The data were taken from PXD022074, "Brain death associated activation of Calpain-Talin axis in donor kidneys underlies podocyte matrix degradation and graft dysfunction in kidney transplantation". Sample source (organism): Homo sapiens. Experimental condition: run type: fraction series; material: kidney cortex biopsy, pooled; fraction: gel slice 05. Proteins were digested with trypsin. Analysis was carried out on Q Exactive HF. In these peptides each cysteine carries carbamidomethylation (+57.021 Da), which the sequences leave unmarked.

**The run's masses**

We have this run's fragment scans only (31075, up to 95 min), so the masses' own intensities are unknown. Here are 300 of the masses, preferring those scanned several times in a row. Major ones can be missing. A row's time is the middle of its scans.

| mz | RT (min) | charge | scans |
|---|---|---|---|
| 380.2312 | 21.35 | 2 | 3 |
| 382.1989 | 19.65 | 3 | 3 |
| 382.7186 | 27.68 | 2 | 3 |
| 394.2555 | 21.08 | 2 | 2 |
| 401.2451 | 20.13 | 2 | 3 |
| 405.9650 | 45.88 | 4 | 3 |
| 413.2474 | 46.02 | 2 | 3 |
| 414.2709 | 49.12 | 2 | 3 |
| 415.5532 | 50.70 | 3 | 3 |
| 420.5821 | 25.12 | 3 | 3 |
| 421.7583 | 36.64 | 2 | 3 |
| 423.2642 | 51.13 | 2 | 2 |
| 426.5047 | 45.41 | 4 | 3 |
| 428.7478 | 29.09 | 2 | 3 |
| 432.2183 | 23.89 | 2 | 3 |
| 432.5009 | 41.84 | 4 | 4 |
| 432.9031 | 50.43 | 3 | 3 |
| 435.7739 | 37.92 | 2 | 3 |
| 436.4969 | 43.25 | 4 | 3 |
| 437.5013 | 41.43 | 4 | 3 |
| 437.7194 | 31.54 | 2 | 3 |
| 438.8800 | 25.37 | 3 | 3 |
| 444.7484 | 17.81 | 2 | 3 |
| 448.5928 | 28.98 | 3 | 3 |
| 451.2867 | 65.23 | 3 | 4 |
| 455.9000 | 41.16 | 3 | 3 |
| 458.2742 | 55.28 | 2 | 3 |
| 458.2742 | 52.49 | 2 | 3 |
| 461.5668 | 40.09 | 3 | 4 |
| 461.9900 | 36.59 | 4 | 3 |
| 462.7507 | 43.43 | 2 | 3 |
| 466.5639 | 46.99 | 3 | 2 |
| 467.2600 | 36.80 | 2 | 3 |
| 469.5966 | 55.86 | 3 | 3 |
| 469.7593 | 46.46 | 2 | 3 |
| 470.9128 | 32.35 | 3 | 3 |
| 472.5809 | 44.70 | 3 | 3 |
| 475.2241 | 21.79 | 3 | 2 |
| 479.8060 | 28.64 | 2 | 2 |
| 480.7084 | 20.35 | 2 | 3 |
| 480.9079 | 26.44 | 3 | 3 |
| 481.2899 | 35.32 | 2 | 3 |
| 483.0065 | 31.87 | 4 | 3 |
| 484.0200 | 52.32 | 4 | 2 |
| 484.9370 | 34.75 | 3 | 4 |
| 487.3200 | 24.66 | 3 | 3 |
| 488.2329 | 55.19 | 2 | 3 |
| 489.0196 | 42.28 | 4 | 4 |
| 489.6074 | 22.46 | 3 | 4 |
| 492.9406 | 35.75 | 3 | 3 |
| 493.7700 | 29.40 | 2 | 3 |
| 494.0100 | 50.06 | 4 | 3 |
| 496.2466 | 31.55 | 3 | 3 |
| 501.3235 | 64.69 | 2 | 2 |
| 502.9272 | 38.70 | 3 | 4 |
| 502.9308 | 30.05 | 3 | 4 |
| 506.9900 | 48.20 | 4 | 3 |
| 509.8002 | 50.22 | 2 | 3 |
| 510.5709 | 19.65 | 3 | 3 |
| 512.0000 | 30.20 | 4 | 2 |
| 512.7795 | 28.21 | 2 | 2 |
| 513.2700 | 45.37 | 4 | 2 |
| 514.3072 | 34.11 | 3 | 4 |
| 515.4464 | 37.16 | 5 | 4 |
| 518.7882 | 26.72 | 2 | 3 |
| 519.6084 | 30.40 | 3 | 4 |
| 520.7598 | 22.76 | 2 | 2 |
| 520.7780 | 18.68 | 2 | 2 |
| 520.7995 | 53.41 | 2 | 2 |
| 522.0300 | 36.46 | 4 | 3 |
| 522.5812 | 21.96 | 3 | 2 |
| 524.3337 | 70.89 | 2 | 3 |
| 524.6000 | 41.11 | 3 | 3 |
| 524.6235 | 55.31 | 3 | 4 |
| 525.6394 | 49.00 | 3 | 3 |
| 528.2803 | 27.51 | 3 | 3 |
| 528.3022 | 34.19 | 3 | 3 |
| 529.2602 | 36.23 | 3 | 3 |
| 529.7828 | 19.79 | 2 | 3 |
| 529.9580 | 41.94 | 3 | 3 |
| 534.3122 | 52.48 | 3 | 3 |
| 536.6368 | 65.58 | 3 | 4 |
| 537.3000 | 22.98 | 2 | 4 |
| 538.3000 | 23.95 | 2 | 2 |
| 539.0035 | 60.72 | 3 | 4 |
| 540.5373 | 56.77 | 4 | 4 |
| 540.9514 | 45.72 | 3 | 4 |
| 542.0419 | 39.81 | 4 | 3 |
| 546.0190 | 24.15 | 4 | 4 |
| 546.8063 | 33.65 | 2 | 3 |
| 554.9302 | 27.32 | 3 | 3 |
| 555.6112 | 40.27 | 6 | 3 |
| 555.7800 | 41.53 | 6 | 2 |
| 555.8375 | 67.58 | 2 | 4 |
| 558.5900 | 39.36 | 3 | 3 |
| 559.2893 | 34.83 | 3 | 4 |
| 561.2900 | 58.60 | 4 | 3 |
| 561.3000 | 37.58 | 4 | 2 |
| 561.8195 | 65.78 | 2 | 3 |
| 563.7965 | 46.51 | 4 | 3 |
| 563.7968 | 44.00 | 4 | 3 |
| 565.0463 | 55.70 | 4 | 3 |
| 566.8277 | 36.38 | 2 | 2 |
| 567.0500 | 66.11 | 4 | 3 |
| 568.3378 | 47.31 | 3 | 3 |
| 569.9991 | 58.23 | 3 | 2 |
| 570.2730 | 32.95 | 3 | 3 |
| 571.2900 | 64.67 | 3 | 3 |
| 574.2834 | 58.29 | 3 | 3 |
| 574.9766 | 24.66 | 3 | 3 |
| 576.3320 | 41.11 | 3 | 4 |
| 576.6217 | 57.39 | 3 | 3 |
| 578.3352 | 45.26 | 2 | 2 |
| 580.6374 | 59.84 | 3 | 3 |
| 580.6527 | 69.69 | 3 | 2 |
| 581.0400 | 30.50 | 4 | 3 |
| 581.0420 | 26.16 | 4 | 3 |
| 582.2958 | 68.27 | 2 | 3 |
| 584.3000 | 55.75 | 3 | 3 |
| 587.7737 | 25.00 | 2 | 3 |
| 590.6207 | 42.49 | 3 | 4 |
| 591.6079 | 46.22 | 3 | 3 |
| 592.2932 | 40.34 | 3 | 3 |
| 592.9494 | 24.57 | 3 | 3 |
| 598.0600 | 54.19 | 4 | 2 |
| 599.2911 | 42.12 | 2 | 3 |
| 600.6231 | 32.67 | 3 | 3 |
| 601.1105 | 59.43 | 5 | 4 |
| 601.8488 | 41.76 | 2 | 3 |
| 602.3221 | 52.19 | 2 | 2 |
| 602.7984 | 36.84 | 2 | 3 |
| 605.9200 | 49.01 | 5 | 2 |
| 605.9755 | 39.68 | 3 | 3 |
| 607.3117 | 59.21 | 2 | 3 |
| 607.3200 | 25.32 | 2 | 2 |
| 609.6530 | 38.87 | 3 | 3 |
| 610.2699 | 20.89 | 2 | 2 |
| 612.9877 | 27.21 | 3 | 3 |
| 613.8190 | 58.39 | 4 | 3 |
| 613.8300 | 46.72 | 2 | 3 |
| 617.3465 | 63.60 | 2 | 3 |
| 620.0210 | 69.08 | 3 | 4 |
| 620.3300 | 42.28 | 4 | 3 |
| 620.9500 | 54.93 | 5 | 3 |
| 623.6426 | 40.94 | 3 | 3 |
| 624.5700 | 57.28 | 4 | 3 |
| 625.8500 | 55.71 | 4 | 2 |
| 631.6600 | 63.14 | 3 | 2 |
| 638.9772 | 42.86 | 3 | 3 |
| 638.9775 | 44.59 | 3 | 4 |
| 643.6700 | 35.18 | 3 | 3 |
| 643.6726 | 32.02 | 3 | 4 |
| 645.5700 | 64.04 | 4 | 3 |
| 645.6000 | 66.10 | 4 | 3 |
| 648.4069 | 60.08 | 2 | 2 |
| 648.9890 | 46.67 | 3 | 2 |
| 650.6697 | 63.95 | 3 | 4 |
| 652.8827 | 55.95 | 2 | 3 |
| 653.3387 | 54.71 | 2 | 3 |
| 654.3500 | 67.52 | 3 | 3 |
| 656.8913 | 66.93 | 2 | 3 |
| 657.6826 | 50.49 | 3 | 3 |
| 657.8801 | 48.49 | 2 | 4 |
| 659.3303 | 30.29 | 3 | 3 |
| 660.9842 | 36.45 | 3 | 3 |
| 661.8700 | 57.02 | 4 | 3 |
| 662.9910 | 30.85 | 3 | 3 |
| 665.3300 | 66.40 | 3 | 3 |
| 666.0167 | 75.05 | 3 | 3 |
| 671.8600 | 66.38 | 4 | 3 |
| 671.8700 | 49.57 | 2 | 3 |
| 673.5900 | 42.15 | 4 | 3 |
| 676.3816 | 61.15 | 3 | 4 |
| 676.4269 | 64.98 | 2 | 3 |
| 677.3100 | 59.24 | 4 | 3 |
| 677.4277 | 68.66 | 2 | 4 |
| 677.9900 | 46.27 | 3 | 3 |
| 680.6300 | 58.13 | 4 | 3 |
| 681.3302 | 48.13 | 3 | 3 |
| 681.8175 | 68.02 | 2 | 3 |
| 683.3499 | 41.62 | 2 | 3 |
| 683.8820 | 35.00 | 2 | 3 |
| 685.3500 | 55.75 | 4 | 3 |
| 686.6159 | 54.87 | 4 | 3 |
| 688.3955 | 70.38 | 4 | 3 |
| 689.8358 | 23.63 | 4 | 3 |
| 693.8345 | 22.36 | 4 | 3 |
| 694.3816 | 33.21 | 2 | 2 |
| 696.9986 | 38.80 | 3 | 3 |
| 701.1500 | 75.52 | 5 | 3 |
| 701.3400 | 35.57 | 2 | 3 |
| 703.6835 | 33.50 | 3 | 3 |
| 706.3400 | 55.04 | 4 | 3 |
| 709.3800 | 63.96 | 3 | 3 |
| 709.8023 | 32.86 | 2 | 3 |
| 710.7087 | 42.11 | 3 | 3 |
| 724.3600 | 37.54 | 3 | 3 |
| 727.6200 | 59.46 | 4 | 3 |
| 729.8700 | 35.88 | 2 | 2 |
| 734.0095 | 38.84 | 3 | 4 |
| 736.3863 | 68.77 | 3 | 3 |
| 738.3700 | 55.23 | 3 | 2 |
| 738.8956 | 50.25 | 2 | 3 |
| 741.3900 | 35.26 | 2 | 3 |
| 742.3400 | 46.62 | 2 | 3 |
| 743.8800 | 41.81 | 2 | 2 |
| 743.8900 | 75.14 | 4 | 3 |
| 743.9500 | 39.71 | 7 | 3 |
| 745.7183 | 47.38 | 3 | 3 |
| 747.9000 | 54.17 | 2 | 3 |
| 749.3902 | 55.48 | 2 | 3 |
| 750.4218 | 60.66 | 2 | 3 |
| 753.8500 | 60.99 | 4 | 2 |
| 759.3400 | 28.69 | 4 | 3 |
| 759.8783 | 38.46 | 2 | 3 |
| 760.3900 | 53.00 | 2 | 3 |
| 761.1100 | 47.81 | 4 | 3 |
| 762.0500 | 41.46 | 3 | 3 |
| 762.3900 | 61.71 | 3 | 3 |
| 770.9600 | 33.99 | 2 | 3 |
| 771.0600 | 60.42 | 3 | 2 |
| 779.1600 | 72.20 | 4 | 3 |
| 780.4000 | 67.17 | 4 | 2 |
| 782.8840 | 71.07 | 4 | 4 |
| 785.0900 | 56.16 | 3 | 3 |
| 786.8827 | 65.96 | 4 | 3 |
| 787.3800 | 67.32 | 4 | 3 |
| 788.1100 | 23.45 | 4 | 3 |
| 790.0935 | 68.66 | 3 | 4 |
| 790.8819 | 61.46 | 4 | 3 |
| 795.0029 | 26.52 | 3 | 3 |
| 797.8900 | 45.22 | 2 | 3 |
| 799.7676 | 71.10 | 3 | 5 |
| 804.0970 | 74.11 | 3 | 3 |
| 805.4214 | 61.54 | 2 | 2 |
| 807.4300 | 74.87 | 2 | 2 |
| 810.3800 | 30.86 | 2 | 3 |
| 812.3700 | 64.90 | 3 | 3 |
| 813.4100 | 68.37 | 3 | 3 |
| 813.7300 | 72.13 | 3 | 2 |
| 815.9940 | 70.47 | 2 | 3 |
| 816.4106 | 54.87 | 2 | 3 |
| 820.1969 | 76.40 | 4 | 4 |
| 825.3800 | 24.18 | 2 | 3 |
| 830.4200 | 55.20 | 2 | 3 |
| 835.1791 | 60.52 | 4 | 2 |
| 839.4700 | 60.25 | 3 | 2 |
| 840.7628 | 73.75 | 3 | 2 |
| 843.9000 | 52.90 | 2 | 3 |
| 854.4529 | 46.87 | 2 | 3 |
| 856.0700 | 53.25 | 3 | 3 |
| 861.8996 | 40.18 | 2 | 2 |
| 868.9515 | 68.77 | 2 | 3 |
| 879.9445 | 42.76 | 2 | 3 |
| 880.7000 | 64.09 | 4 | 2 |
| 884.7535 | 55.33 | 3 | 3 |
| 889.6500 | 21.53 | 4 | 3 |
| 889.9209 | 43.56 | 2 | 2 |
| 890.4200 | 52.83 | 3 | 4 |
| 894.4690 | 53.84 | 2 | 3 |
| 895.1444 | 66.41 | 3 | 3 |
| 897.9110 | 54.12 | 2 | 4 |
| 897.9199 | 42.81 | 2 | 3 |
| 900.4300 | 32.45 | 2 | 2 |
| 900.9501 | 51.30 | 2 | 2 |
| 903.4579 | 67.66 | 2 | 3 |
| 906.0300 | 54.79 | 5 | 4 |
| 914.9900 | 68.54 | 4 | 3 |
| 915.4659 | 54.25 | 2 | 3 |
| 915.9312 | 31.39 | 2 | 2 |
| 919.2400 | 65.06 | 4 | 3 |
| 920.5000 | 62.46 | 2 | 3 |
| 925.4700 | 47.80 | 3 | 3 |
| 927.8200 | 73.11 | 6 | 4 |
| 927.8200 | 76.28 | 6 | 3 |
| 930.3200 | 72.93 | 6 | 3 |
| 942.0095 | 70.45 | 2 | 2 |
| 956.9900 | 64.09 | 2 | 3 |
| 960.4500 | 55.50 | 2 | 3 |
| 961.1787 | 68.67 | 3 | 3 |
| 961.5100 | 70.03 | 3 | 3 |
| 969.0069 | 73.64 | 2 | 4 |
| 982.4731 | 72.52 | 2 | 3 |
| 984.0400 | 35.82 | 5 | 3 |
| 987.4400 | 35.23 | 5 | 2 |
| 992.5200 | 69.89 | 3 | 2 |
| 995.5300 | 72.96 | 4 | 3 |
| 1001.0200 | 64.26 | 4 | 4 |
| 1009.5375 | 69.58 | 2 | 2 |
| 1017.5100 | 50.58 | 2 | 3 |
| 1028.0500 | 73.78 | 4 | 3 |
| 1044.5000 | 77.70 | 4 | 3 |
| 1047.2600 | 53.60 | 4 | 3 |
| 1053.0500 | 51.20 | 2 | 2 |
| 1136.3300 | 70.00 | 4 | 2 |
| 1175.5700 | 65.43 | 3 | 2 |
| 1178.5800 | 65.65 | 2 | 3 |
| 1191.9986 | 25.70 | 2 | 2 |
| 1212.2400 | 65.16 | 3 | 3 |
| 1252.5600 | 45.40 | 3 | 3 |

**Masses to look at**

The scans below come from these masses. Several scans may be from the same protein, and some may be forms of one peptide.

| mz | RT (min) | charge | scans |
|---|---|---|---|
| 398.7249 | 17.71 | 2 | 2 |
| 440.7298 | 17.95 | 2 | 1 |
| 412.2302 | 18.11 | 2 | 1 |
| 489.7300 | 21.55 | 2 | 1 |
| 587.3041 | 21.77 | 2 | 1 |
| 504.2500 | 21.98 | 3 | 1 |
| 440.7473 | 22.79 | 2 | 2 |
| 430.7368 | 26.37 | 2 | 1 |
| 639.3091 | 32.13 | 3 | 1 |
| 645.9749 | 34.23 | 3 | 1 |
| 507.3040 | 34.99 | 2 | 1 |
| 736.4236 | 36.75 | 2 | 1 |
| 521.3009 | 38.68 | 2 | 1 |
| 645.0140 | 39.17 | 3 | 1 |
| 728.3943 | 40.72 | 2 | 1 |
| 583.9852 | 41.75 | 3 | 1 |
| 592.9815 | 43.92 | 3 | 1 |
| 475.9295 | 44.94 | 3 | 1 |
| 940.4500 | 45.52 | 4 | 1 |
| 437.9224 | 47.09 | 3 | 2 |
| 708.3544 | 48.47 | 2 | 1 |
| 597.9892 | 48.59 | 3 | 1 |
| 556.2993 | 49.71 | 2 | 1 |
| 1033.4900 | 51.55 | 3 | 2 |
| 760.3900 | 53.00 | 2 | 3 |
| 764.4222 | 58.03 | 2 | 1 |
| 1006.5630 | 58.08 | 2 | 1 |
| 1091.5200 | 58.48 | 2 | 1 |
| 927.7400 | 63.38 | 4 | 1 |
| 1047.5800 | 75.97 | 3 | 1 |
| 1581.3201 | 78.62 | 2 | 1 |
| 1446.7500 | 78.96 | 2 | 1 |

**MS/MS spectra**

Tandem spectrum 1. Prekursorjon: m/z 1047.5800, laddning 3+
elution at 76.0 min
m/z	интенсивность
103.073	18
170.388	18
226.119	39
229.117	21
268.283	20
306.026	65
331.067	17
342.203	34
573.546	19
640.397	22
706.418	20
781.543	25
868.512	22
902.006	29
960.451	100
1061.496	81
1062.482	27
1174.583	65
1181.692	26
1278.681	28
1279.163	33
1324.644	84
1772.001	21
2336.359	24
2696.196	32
What each peak is: 226.12 internal PQ | 229.12 b2 | 342.20 b3 | 640.40 b6 | 868.51 b8 | 960.45 y8 | 1061.50 y9 | 1174.58 y10 | 1181.69 b11
Matches:
#1 DLLLGKLDIISPQLSSASLLTPQSAECLR picked at isotope +2 0.85
#2 anything else 0.15
From: Thyroid receptor-interacting protein 11 (TRIP11, Q15643)

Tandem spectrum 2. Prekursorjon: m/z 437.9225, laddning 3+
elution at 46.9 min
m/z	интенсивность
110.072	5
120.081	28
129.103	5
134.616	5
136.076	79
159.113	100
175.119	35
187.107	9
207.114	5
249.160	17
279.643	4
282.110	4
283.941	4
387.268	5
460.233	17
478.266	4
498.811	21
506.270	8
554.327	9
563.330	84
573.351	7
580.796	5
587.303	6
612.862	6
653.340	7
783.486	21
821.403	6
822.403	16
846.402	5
What each peak is: 159.11 a2 | 175.12 y1 | 187.11 b2 | 387.27 y3 | 498.81 y8++ | 554.33 y9-H2O++ | 563.33 y9++ | 573.35 y4 | 612.86 y10++ | 783.49 y6
Matches:
#1 SVEGRPLWVLR 0.99
From: Carboxypeptidase D (CPD, O75976)

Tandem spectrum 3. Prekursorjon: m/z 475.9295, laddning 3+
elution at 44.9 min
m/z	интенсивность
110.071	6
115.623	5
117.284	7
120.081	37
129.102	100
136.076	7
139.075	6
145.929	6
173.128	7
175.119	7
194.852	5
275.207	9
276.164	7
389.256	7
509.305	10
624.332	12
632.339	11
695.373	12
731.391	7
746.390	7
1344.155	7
What each peak is: 120.08 imm. F | 129.10 y1-H2O | 275.21 y2 | 389.26 b3 | 509.31 y4 | 624.33 y5 | 632.34 b5 | 695.37 y6
Matches:
#1 FKLQDVADSFKK 0.99
From: RANBP2-like and GRIP domain-containing protein 1 (RGPD1, P0DJD0) (or a close relative)

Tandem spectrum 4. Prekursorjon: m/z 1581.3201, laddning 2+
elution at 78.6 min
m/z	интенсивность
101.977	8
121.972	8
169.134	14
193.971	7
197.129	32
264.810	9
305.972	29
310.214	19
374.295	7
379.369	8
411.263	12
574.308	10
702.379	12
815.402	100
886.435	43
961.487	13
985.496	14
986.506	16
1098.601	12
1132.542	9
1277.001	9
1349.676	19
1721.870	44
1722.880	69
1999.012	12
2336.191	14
What each peak is: 310.21 internal PVL | 702.38 internal PVLTYQ | 815.40 y9 | 886.44 y10 | 985.50 y11 | 986.51 y11 13C | 1098.60 y12 | 1721.87 y17 | 1722.88 y17 13C
Matches:
#1 LYGEPVLTYQYLPYISYLVAPGSASGPSR 0.60
#2 anything else 0.40
From: WD repeat-containing protein 81 (WDR81, Q562E7), if the peptide is right

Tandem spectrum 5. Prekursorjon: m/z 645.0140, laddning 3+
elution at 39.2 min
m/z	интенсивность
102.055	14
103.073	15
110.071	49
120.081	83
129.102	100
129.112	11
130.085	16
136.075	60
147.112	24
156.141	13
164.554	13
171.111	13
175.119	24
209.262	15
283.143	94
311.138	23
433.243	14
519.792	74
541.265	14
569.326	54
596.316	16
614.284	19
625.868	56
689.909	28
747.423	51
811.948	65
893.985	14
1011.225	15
What each peak is: 102.06 imm. E | 120.08 imm. F | 129.11 imm. R | 136.08 imm. Y | 171.11 internal IG | 175.12 y1 | 283.14 a2 | 311.14 b2 | 519.79 y9++ | 569.33 y10++ | 625.87 y11++ | 689.91 y12++ | 747.42 y13++ | 811.95 y14++
Matches:
#1 FYEDKIVPIGQPSQRR 0.90
From: Tensin-1 (TNS1, Q9HBL0)

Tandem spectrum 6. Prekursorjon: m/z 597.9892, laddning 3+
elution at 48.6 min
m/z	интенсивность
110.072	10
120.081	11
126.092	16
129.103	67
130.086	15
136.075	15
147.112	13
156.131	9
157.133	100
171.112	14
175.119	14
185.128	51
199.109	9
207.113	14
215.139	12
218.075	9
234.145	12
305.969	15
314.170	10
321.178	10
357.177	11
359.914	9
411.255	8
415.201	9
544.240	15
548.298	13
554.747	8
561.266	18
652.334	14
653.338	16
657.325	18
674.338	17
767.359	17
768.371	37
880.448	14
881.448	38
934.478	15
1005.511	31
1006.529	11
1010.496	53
What each peak is: 120.08 imm. F | 129.10 y1-H2O | 130.09 y1-NH3 | 147.11 y1 | 171.11 b1 | 234.15 y2 | 314.17 internal LAE | 321.18 y3 | 357.18 internal DQL | 415.20 b3-H2O | 544.24 b4-NH3 | 548.30 y5 | 561.27 b4 | 657.33 b5-NH3 | 674.34 b5 | 934.48 y8 | 1005.51 y9
Matches:
#1 [Acetyl]-KFDQLLAEEKNISSK 0.90
From: Myosin-11 (MYH11, P35749)

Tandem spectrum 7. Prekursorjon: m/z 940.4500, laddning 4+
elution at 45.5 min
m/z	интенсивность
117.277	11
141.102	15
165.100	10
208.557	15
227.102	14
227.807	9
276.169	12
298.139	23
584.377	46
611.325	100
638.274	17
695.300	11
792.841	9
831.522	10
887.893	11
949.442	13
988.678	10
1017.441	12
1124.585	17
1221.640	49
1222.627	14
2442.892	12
What each peak is: 227.10 internal PE | 298.14 internal PEA | 584.38 y5 | 611.33 y11++ | 638.27 internal PPAEQD | 792.84 b14++ | 1124.59 y10 | 1221.64 y11
Matches:
#1 QQLSEMKSHVEDGDIAGAPASSPEAPPAEQDPVQLK picked at isotope +2 0.25
#2 QQ[Deamidated]LSEMKSHVEDGDIAGAPASSPEAPPAEQDPVQLK picked at isotope +1 0.20
#3 Q[Deamidated]QLSEMKSHVEDGDIAGAPASSPEAPPAEQDPVQLK picked at isotope +1 0.15
#4 anything else 0.40
From: Ribosome-binding protein 1 (RRBP1, Q9P2E9), if the peptide is right

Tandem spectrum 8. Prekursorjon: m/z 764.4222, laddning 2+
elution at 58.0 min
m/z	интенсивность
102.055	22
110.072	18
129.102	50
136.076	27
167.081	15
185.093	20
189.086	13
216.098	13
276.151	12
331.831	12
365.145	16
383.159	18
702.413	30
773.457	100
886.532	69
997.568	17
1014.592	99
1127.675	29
What each peak is: 102.06 a1 | 167.08 internal SP-H2O | 185.09 internal SP | 189.09 a2 | 383.16 b4-H2O | 702.41 y6 | 773.46 y7 | 886.53 y8 | 997.57 y9-NH3 | 1014.59 y9 | 1127.68 y10
Matches:
#1 ESPSIQLASLEVVR 0.90
From: HEAT repeat-containing protein 5A (HEATR5A, Q86XA9)

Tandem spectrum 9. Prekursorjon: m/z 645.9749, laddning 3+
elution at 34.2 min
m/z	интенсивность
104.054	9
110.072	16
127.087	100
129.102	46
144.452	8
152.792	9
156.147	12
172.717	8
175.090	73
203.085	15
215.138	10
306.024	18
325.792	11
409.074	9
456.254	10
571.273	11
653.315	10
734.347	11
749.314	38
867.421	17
What each peak is: 104.05 imm. M | 110.07 imm. H | 129.10 y1-H2O | 175.09 a2 | 203.09 b2 | 456.25 y4 | 571.27 y5 | 653.32 y11++ | 734.35 y6 | 867.42 y15++
Matches:
#1 AMADELSEKQVYDAHTK 0.90
From: Caveolin-1 (CAV1, Q03135)

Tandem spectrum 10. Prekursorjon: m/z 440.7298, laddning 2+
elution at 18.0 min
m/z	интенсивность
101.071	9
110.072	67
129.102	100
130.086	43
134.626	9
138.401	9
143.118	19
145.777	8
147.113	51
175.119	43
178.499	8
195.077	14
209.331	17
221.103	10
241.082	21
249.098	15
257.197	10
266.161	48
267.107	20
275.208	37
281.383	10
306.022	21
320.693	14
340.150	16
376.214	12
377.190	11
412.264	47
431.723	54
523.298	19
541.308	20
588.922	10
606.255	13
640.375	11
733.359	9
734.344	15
What each peak is: 101.07 imm. Q | 110.07 imm. H | 129.10 y1-H2O | 130.09 y1-NH3 | 147.11 y1 | 241.08 b2 | 249.10 internal EH-H2O | 257.20 y2-H2O | 266.16 internal HK | 267.11 internal EH | 275.21 y2 | 320.69 y5++ | 340.15 b3 | 376.21 y6-H2O++ | 412.26 y3 | 431.72 prec-H2O++ | 523.30 y4-H2O | 541.31 y4 | 606.26 b5 | 640.38 y5 | 734.34 b6
Matches:
#1 [Gln->pyro-Glu]-QEVEHKK 0.99
From: Myosin-11 (MYH11, P35749)

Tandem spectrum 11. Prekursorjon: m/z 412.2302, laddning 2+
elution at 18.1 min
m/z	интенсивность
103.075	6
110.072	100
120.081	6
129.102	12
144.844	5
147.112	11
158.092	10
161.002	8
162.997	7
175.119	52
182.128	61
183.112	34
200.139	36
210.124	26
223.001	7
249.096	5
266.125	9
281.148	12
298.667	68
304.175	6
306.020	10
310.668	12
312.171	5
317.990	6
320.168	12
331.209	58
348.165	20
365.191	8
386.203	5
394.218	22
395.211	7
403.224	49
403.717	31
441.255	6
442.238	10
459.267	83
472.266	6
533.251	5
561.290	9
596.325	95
What each peak is: 110.07 imm. H | 158.09 y1-NH3 | 175.12 y1 | 200.14 a2 | 210.12 b2-H2O | 266.13 internal HQ | 298.67 y5++ | 331.21 y3 | 348.17 b3-NH3 | 365.19 b3 | 403.22 prec-H2O++ | 403.72 prec-NH3++ | 441.26 y4-H2O | 442.24 y4-NH3 | 459.27 y4 | 533.25 b5-NH3 | 596.33 y5
Matches:
#1 QVHQGVR 0.90
From: Carboxypeptidase D (CPD, O75976)

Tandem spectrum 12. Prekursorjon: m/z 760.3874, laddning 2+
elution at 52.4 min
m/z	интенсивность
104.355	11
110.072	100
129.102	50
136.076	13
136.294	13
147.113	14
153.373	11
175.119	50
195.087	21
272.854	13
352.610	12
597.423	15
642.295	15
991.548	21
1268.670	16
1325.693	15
What each peak is: 110.07 imm. H | 136.08 imm. Y | 175.12 y1 | 195.09 b2 | 642.30 b6 | 991.55 y8 | 1268.67 y10 | 1325.69 y11
Matches:
#1 HGGNYLLFNLSER 0.90
From: Tensin-1 (TNS1, Q9HBL0)

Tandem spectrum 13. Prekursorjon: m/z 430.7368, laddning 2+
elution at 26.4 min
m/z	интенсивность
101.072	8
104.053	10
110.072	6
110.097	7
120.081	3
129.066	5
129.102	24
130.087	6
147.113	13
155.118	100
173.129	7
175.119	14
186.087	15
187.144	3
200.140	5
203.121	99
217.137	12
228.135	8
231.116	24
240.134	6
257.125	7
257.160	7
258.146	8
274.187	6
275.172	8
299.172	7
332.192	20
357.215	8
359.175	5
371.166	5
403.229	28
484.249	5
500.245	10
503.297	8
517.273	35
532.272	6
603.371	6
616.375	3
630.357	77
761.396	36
What each peak is: 101.07 imm. Q | 104.05 imm. M | 129.07 internal AG | 129.10 y1-H2O | 130.09 y1-NH3 | 147.11 y1 | 186.09 internal NA | 200.14 internal LN-CO | 203.12 a2 | 228.14 internal LN | 231.12 b2 | 257.13 internal AGQ | 257.16 y2-H2O | 258.15 y2-NH3 | 275.17 y2 | 299.17 internal LNA | 332.19 y3 | 359.18 internal MLN | 371.17 internal NAGQ | 403.23 y4 | 500.25 y5-NH3 | 517.27 y5 | 630.36 y6 | 761.40 y7
Matches:
#1 VMLNAGQK 0.99
From: Tensin-1 (TNS1, Q9HBL0)

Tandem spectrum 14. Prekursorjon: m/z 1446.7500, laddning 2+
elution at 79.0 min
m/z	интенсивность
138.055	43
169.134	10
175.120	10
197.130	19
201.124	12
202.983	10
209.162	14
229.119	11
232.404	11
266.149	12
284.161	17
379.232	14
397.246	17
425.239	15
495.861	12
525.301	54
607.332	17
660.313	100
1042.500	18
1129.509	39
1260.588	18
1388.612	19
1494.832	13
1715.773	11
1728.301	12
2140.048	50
What each peak is: 169.13 internal VP-CO | 175.12 y1 | 197.13 internal VP | 201.12 a2 | 229.12 b2 | 266.15 internal PVS-H2O | 284.16 internal PVS | 397.25 a4 | 425.24 b4 | 525.30 internal PVSLQ | 660.31 y6 | 1042.50 y10 | 1129.51 y11 | 1260.59 y12 | 1388.61 y13 | 2140.05 y20
Matches:
#1 EVPVSLQPVLDTLLQMSGPEVPMGAER 0.90
From: WD repeat-containing protein 81 (WDR81, Q562E7)

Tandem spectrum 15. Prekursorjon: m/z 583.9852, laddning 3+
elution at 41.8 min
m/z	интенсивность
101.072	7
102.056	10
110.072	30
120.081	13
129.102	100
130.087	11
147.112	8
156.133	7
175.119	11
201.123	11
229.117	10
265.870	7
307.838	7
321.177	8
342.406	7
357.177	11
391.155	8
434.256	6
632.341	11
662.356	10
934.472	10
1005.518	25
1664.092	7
Relative to scan 6, the neutral mass is about 42.01 Da lighter. The peaks in common include that scan's y1, y3, y8 and y9. Shifted by that mass: that scan's b5 to 632.34.
What each peak is: 101.07 imm. Q | 102.06 imm. E | 120.08 imm. F | 129.10 y1-H2O | 130.09 y1-NH3 | 147.11 y1 | 321.18 y3 | 357.18 internal DQL | 434.26 y4 | 632.34 b5 | 934.47 y8 | 1005.52 y9
Matches:
#1 KFDQLLAEEKNISSK 0.90
From: Myosin-11 (MYH11, P35749)

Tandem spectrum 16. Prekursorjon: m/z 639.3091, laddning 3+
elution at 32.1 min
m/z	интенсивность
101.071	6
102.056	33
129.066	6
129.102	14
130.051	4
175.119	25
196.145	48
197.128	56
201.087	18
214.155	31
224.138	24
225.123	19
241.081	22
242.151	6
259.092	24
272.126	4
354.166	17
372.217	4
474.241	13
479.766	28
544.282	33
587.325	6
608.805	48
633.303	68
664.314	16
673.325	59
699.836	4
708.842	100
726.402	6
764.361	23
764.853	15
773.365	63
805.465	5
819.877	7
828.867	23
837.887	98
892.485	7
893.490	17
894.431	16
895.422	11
What each peak is: 101.07 a1 | 102.06 imm. E | 175.12 y1 | 201.09 internal EA | 214.16 a2 | 224.14 b2-H2O | 225.12 b2-NH3 | 241.08 internal EE-H2O | 242.15 b2 | 259.09 internal EE | 354.17 b3-NH3 | 372.22 y6++ | 474.24 y4 | 479.77 y8++ | 544.28 y9++ | 587.33 y5 | 608.81 y10++ | 633.30 prec-H2O+++ | 664.31 y11-H2O++ | 673.33 y11++ | 699.84 y12-H2O++ | 708.84 y12++ | 726.40 y6-NH3 | 764.36 y13-H2O++ | 764.85 y13-NH3++ | 773.37 y13++ | 837.89 y14++ | 894.43 y15++
Matches:
#1 QLEEAEEESQRINANR 0.99
From: Myosin-11 (MYH11, P35749)

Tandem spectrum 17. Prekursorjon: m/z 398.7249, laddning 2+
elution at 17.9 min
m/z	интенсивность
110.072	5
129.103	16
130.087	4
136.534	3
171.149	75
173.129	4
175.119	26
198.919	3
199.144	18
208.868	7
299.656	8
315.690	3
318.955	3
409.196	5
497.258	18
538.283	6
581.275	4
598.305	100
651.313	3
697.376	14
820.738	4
What each peak is: 110.07 imm. H | 171.15 a2 | 175.12 y1 | 199.14 b2 | 299.66 y5++ | 409.20 y3-NH3 | 497.26 y4 | 581.28 y5-NH3 | 598.31 y5 | 697.38 y6
Matches:
#1 VVTANHR 0.99
From: GTPase-activating protein and VPS9 domain-containing protein 1 (GAPVD1, Q14C86)

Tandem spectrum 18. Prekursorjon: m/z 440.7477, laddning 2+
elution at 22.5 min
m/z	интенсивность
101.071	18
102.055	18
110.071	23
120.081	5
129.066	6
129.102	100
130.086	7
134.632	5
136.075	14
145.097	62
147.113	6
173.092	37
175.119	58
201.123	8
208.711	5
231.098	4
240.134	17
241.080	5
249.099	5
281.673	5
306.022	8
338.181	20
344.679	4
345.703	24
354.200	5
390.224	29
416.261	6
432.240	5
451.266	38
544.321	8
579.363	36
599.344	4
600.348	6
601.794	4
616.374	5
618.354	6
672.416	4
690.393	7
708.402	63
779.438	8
What each peak is: 102.06 imm. E | 136.08 imm. Y | 145.10 a2 | 173.09 b2 | 175.12 y1 | 281.67 y4-NH3++ | 338.18 y2 | 345.70 y5-H2O++ | 390.22 y6++ | 451.27 y3 | 579.36 y4 | 690.39 y5-H2O | 708.40 y5 | 779.44 y6
Matches:
#1 TAEKLYR 0.99
From: GTPase-activating protein and VPS9 domain-containing protein 1 (GAPVD1, Q14C86)

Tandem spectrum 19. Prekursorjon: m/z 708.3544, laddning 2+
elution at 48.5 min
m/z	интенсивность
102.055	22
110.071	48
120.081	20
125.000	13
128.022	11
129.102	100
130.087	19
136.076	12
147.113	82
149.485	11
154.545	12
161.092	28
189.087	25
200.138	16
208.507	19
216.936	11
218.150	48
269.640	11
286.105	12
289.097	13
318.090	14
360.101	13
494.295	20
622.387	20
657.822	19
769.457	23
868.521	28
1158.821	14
What each peak is: 102.06 imm. E | 120.08 imm. F | 129.10 y1-H2O | 130.09 y1-NH3 | 136.08 imm. Y | 147.11 y1 | 161.09 a2 | 189.09 b2 | 200.14 y2-H2O | 218.15 y2 | 286.11 b3-H2O | 318.09 internal SDD | 360.10 internal DDE | 494.30 y4 | 622.39 y5 | 657.82 y11++ | 769.46 y6 | 868.52 y7
Matches:
#1 TSDDEVFKYLAK 0.99
From: Carboxypeptidase D (CPD, O75976)

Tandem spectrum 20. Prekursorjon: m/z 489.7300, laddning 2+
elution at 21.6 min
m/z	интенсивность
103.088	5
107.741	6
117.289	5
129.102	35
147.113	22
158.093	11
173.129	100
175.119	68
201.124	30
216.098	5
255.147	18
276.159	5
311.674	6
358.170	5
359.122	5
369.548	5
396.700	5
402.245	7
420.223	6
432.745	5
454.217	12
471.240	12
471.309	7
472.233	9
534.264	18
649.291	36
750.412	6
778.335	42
What each peak is: 158.09 y1-NH3 | 173.13 a2 | 175.12 y1 | 201.12 b2 | 359.12 internal EDN | 420.22 y4 | 534.26 y5 | 649.29 y6 | 778.34 y7
Matches:
#1 SLEDNGSTR 0.99
From: Tensin-1 (TNS1, Q9HBL0)

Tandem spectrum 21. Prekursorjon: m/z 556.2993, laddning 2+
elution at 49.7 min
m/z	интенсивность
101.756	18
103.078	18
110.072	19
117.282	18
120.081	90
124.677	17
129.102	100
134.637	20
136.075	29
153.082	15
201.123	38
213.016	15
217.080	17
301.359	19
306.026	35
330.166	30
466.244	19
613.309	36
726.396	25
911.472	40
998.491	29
What each peak is: 120.08 imm. F | 201.12 b2 | 466.24 y4 | 613.31 y5 | 726.40 y6 | 911.47 y8 | 998.49 y9
Matches:
#1 ISGQLFFSGR 0.99
From: Alcohol dehydrogenase 6 (ADH6, P28332)

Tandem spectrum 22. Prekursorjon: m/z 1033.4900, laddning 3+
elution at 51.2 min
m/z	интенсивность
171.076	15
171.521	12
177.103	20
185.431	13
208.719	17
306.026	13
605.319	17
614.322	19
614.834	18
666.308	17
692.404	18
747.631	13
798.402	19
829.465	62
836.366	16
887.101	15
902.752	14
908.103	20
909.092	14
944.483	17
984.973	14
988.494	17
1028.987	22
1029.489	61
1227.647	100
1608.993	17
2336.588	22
What each peak is: none
Matches: none found

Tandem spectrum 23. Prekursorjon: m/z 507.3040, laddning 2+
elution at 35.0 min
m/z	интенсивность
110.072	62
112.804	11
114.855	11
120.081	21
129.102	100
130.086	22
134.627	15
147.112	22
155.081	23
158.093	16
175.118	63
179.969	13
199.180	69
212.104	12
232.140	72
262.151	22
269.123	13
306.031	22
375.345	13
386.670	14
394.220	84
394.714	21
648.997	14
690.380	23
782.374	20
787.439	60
What each peak is: none
Matches: none found

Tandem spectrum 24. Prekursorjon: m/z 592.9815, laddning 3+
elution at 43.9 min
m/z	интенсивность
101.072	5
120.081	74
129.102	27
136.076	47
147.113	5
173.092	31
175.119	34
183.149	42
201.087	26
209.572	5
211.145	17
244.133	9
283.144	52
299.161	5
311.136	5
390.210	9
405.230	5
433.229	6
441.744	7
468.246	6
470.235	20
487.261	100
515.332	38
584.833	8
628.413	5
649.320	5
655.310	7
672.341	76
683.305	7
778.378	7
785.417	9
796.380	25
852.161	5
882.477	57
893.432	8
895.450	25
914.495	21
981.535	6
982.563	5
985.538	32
Compared with scan 5, this peptide measures about 156.10 Da lighter. The peaks in common include scan 5's b2 and y1. Shifted by that mass, divided by the ion's charge: that scan's y9++ to 441.74 (y8++ here).
What each peak is: 101.07 imm. Q | 120.08 imm. F | 136.08 imm. Y | 175.12 y1 | 183.15 internal PI-CO | 211.15 internal PI | 244.13 y4++ | 283.14 a2 | 299.16 y5-H2O++ | 311.14 b2 | 390.21 y3 | 433.23 y8-NH3++ | 441.74 y8++ | 470.24 y4-NH3 | 487.26 y4 | 655.31 y6-NH3 | 672.34 y6 | 683.31 b5 | 778.38 b6-H2O | 785.42 y7 | 796.38 b6 | 882.48 y8 | 895.45 b7 | 981.54 y9
Matches:
#1 FYEDKIVPIGQPSQR 0.99
From: Tensin-1 (TNS1, Q9HBL0)

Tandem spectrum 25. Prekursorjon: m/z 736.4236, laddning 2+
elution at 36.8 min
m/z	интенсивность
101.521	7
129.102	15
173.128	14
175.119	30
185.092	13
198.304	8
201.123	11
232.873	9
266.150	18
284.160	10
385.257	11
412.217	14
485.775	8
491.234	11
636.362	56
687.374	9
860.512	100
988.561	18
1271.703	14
What each peak is: 173.13 a2 | 175.12 y1 | 185.09 internal PS | 201.12 b2 | 266.15 internal PSV-H2O | 284.16 internal PSV | 385.26 y3 | 412.22 internal PSVQ | 636.36 y11++ | 860.51 y7 | 988.56 y8 | 1271.70 y11
Matches:
#1 VTPSVQPHLQPIR 0.90
From: Tensin-1 (TNS1, Q9HBL0)

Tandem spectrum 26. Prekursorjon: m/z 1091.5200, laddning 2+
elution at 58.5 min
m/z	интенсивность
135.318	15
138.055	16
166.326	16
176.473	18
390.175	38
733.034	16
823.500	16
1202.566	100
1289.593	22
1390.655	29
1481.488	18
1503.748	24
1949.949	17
What each peak is: 390.18 b3 | 1202.57 y11 | 1289.59 y12 | 1390.66 y13 | 1503.75 y14
Matches:
#1 NFQMASITSPSLVVECGGER 0.90
From: Myoferlin (MYOF, Q9NZM1)

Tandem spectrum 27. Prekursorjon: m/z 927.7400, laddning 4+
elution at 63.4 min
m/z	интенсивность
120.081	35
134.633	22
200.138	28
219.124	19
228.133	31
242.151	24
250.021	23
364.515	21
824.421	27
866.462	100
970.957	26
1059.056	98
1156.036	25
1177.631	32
What each peak is: 120.08 imm. F | 228.13 internal GAV | 824.42 y7 | 866.46 y15++ | 1059.06 y20++ | 1177.63 y10
Matches:
#1 IPAGAVSVFLGDTDVFGAASVPSLKEPQKPEQPTPR picked at isotope +2 0.60
#2 anything else 0.40
From: WASH complex subunit 2C (WASHC2C, Q9Y4E1), if the peptide is right

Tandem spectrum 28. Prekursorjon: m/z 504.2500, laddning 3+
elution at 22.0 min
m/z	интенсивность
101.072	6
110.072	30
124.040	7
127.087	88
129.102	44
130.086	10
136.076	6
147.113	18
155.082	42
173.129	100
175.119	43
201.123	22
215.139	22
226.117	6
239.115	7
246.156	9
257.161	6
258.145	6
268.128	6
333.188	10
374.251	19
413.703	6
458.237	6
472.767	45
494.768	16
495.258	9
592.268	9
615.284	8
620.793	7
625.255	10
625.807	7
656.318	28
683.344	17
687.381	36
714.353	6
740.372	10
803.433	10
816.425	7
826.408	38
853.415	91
What each peak is: none
Matches: unidentified

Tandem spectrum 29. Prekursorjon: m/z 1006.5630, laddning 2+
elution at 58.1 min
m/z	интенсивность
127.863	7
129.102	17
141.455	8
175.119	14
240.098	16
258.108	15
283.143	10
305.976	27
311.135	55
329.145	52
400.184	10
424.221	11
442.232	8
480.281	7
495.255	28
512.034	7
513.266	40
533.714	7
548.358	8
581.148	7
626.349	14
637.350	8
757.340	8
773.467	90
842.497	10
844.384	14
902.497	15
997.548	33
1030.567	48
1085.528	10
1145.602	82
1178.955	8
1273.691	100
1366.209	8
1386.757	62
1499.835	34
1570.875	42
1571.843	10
What each peak is: 175.12 y1 | 240.10 b2-H2O | 258.11 b2 | 311.14 b3-H2O | 329.15 b3 | 424.22 b4-H2O | 442.23 b4 | 495.26 b5-H2O | 513.27 b5 | 548.36 y4 | 626.35 b6 | 637.35 y11++ | 773.47 y7 | 842.50 y15++ | 902.50 y8 | 997.55 prec-H2O++ | 1030.57 y9 | 1145.60 y10 | 1273.69 y11 | 1386.76 y12 | 1499.84 y13 | 1570.88 y14
Matches:
#1 EQAIALLKDQEPGAFIIR 0.99
From: Tensin-1 (TNS1, Q9HBL0)

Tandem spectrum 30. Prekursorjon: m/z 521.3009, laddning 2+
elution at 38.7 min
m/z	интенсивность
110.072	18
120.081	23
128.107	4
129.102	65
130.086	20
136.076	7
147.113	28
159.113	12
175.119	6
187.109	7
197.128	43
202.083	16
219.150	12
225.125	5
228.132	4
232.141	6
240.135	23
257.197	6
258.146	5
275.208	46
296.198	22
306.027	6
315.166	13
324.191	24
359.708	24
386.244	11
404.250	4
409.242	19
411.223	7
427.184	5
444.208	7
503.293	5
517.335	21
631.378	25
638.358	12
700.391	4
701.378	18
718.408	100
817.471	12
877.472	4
What each peak is: 129.10 y1-H2O | 130.09 y1-NH3 | 147.11 y1 | 159.11 internal VS-CO | 187.11 internal VS | 197.13 a2 | 202.08 internal SN | 225.13 b2 | 240.14 internal EK-H2O | 257.20 y2-H2O | 258.15 internal EK | 275.21 y2 | 296.20 a3 | 315.17 internal SNL | 324.19 b3 | 359.71 y6++ | 386.24 y3-H2O | 404.25 y3 | 409.24 y7++ | 411.22 b4 | 444.21 internal SNLE | 517.34 y4 | 631.38 y5 | 701.38 y6-NH3 | 718.41 y6 | 817.47 y7 | 877.47 b8-H2O
Matches:
#1 [Gln->pyro-Glu]-QLVSNLEKK 0.99
From: Myosin-11 (MYH11, P35749)

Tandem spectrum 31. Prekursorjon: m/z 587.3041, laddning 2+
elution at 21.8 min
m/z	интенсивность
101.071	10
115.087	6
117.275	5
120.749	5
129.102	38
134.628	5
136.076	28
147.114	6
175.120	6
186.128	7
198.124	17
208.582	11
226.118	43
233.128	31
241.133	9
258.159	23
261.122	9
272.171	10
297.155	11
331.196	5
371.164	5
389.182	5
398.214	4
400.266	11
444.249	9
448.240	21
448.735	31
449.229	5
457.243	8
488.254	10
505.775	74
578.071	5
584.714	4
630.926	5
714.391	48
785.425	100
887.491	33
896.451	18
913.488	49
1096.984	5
What each peak is: 101.07 imm. Q | 136.08 imm. Y | 175.12 y1 | 198.12 internal PQ-CO | 226.12 internal PQ | 233.13 a2 | 261.12 b2 | 272.17 y2 | 297.16 internal PQA | 371.16 b3-H2O | 389.18 b3 | 400.27 y3 | 448.24 y9-H2O++ | 448.74 y9-NH3++ | 457.24 y9++ | 505.78 y10++ | 714.39 y7 | 785.43 y8 | 896.45 y9-NH3 | 913.49 y9
Matches:
#1 YPQAGAGEKPR 0.99
From: Glutamyl aminopeptidase (ENPEP, Q07075)

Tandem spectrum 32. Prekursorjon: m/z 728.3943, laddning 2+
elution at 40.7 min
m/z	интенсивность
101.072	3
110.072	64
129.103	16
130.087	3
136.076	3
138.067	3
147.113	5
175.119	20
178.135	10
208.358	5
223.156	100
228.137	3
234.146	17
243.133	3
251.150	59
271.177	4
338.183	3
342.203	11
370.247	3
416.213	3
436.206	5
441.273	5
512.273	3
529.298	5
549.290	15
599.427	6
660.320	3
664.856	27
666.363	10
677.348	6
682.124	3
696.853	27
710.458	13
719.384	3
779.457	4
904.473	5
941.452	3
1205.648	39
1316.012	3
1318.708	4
What each peak is: 101.07 imm. Q | 110.07 imm. H | 129.10 y1-H2O | 130.09 y1-NH3 | 147.11 y1 | 223.16 a2 | 228.14 internal LN | 234.15 y2 | 251.15 b2 | 338.18 b3 | 416.21 internal STLN | 436.21 y4 | 549.29 y5 | 660.32 y6-NH3 | 666.36 b6 | 677.35 y6 | 719.38 prec-H2O++ | 904.47 y8 | 1205.65 y11 | 1318.71 y12
Matches:
#1 HISTLNIQLSDSK 0.99
From: Myosin-11 (MYH11, P35749)

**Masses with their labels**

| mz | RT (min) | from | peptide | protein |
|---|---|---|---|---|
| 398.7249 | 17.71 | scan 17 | VVTANHR | GAPVD1 |
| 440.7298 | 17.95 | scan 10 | [Gln->pyro-Glu]-QEVEHKK | MYH11 |
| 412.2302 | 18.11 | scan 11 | QVHQGVR | CPD |
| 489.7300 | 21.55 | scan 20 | SLEDNGSTR | TNS1 |
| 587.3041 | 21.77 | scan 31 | YPQAGAGEKPR | ENPEP |
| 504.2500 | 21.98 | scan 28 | unknown | - |
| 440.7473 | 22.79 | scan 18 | TAEKLYR | GAPVD1 |
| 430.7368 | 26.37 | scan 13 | VMLNAGQK | TNS1 |
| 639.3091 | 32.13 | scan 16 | QLEEAEEESQRINANR | MYH11 |
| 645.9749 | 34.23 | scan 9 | AMADELSEKQVYDAHTK | CAV1 |
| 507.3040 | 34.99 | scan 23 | unknown | - |
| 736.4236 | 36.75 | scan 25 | VTPSVQPHLQPIR | TNS1 |
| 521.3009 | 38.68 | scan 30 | [Gln->pyro-Glu]-QLVSNLEKK | MYH11 |
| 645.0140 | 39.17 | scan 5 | FYEDKIVPIGQPSQRR | TNS1 |
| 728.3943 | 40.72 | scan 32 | HISTLNIQLSDSK | MYH11 |
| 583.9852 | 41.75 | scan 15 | KFDQLLAEEKNISSK | MYH11 |
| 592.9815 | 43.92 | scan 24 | FYEDKIVPIGQPSQR | TNS1 |
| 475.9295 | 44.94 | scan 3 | FKLQDVADSFKK | RGPD1 (or a close relative) |
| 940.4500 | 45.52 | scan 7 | QQLSEMKSHVEDGDIAGAPASSPEAPPAEQDPVQLK picked at isotope +2 (only a guess) | RRBP1, if the peptide is right |
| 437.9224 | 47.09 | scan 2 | SVEGRPLWVLR | CPD |
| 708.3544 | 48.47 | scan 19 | TSDDEVFKYLAK | CPD |
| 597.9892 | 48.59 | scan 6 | [Acetyl]-KFDQLLAEEKNISSK | MYH11 |
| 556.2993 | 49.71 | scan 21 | ISGQLFFSGR | ADH6 |
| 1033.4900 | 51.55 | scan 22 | unknown | - |
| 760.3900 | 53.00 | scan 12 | HGGNYLLFNLSER | TNS1 |
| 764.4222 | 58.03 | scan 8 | ESPSIQLASLEVVR | HEATR5A |
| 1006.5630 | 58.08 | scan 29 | EQAIALLKDQEPGAFIIR | TNS1 |
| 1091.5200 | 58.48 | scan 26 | NFQMASITSPSLVVECGGER | MYOF |
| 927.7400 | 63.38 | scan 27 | IPAGAVSVFLGDTDVFGAASVPSLKEPQKPEQPTPR picked at isotope +2 (uncertain) | WASHC2C, if the peptide is right |
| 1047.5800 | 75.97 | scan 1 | DLLLGKLDIISPQLSSASLLTPQSAECLR picked at isotope +2 | TRIP11 |
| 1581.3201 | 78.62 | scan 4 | LYGEPVLTYQYLPYISYLVAPGSASGPSR (uncertain) | WDR81, if the peptide is right |
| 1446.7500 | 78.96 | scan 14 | EVPVSLQPVLDTLLQMSGPEVPMGAER | WDR81 |

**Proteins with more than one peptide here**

- Scans 2, 11 and 19: 3 peptides of Carboxypeptidase D (CPD, O75976). These scans cover residues 88-98, 282-293 and 791-797 of its 1380 residues.
- Scans 5, 12, 13, 20, 24, 25 and 29: 7 peptides of Tensin-1 (TNS1, Q9HBL0). These scans cover residues 103-124, 176-188, 274-289, 1575-1592 and 1831-1838 of its 1839 residues.
- Scans 6, 10, 15, 16, 30 and 32: 5 peptides of Myosin-11 (MYH11, P35749). These scans cover residues 1248-1254, 1365-1377, 1441-1449, 1452-1466 and 1885-1900 of its 1972 residues.
- Scans 17 and 18: 2 peptides of GTPase-activating protein and VPS9 domain-containing protein 1 (GAPVD1, Q14C86). These scans cover residues 37-43 and 1354-1360 of its 1478 residues.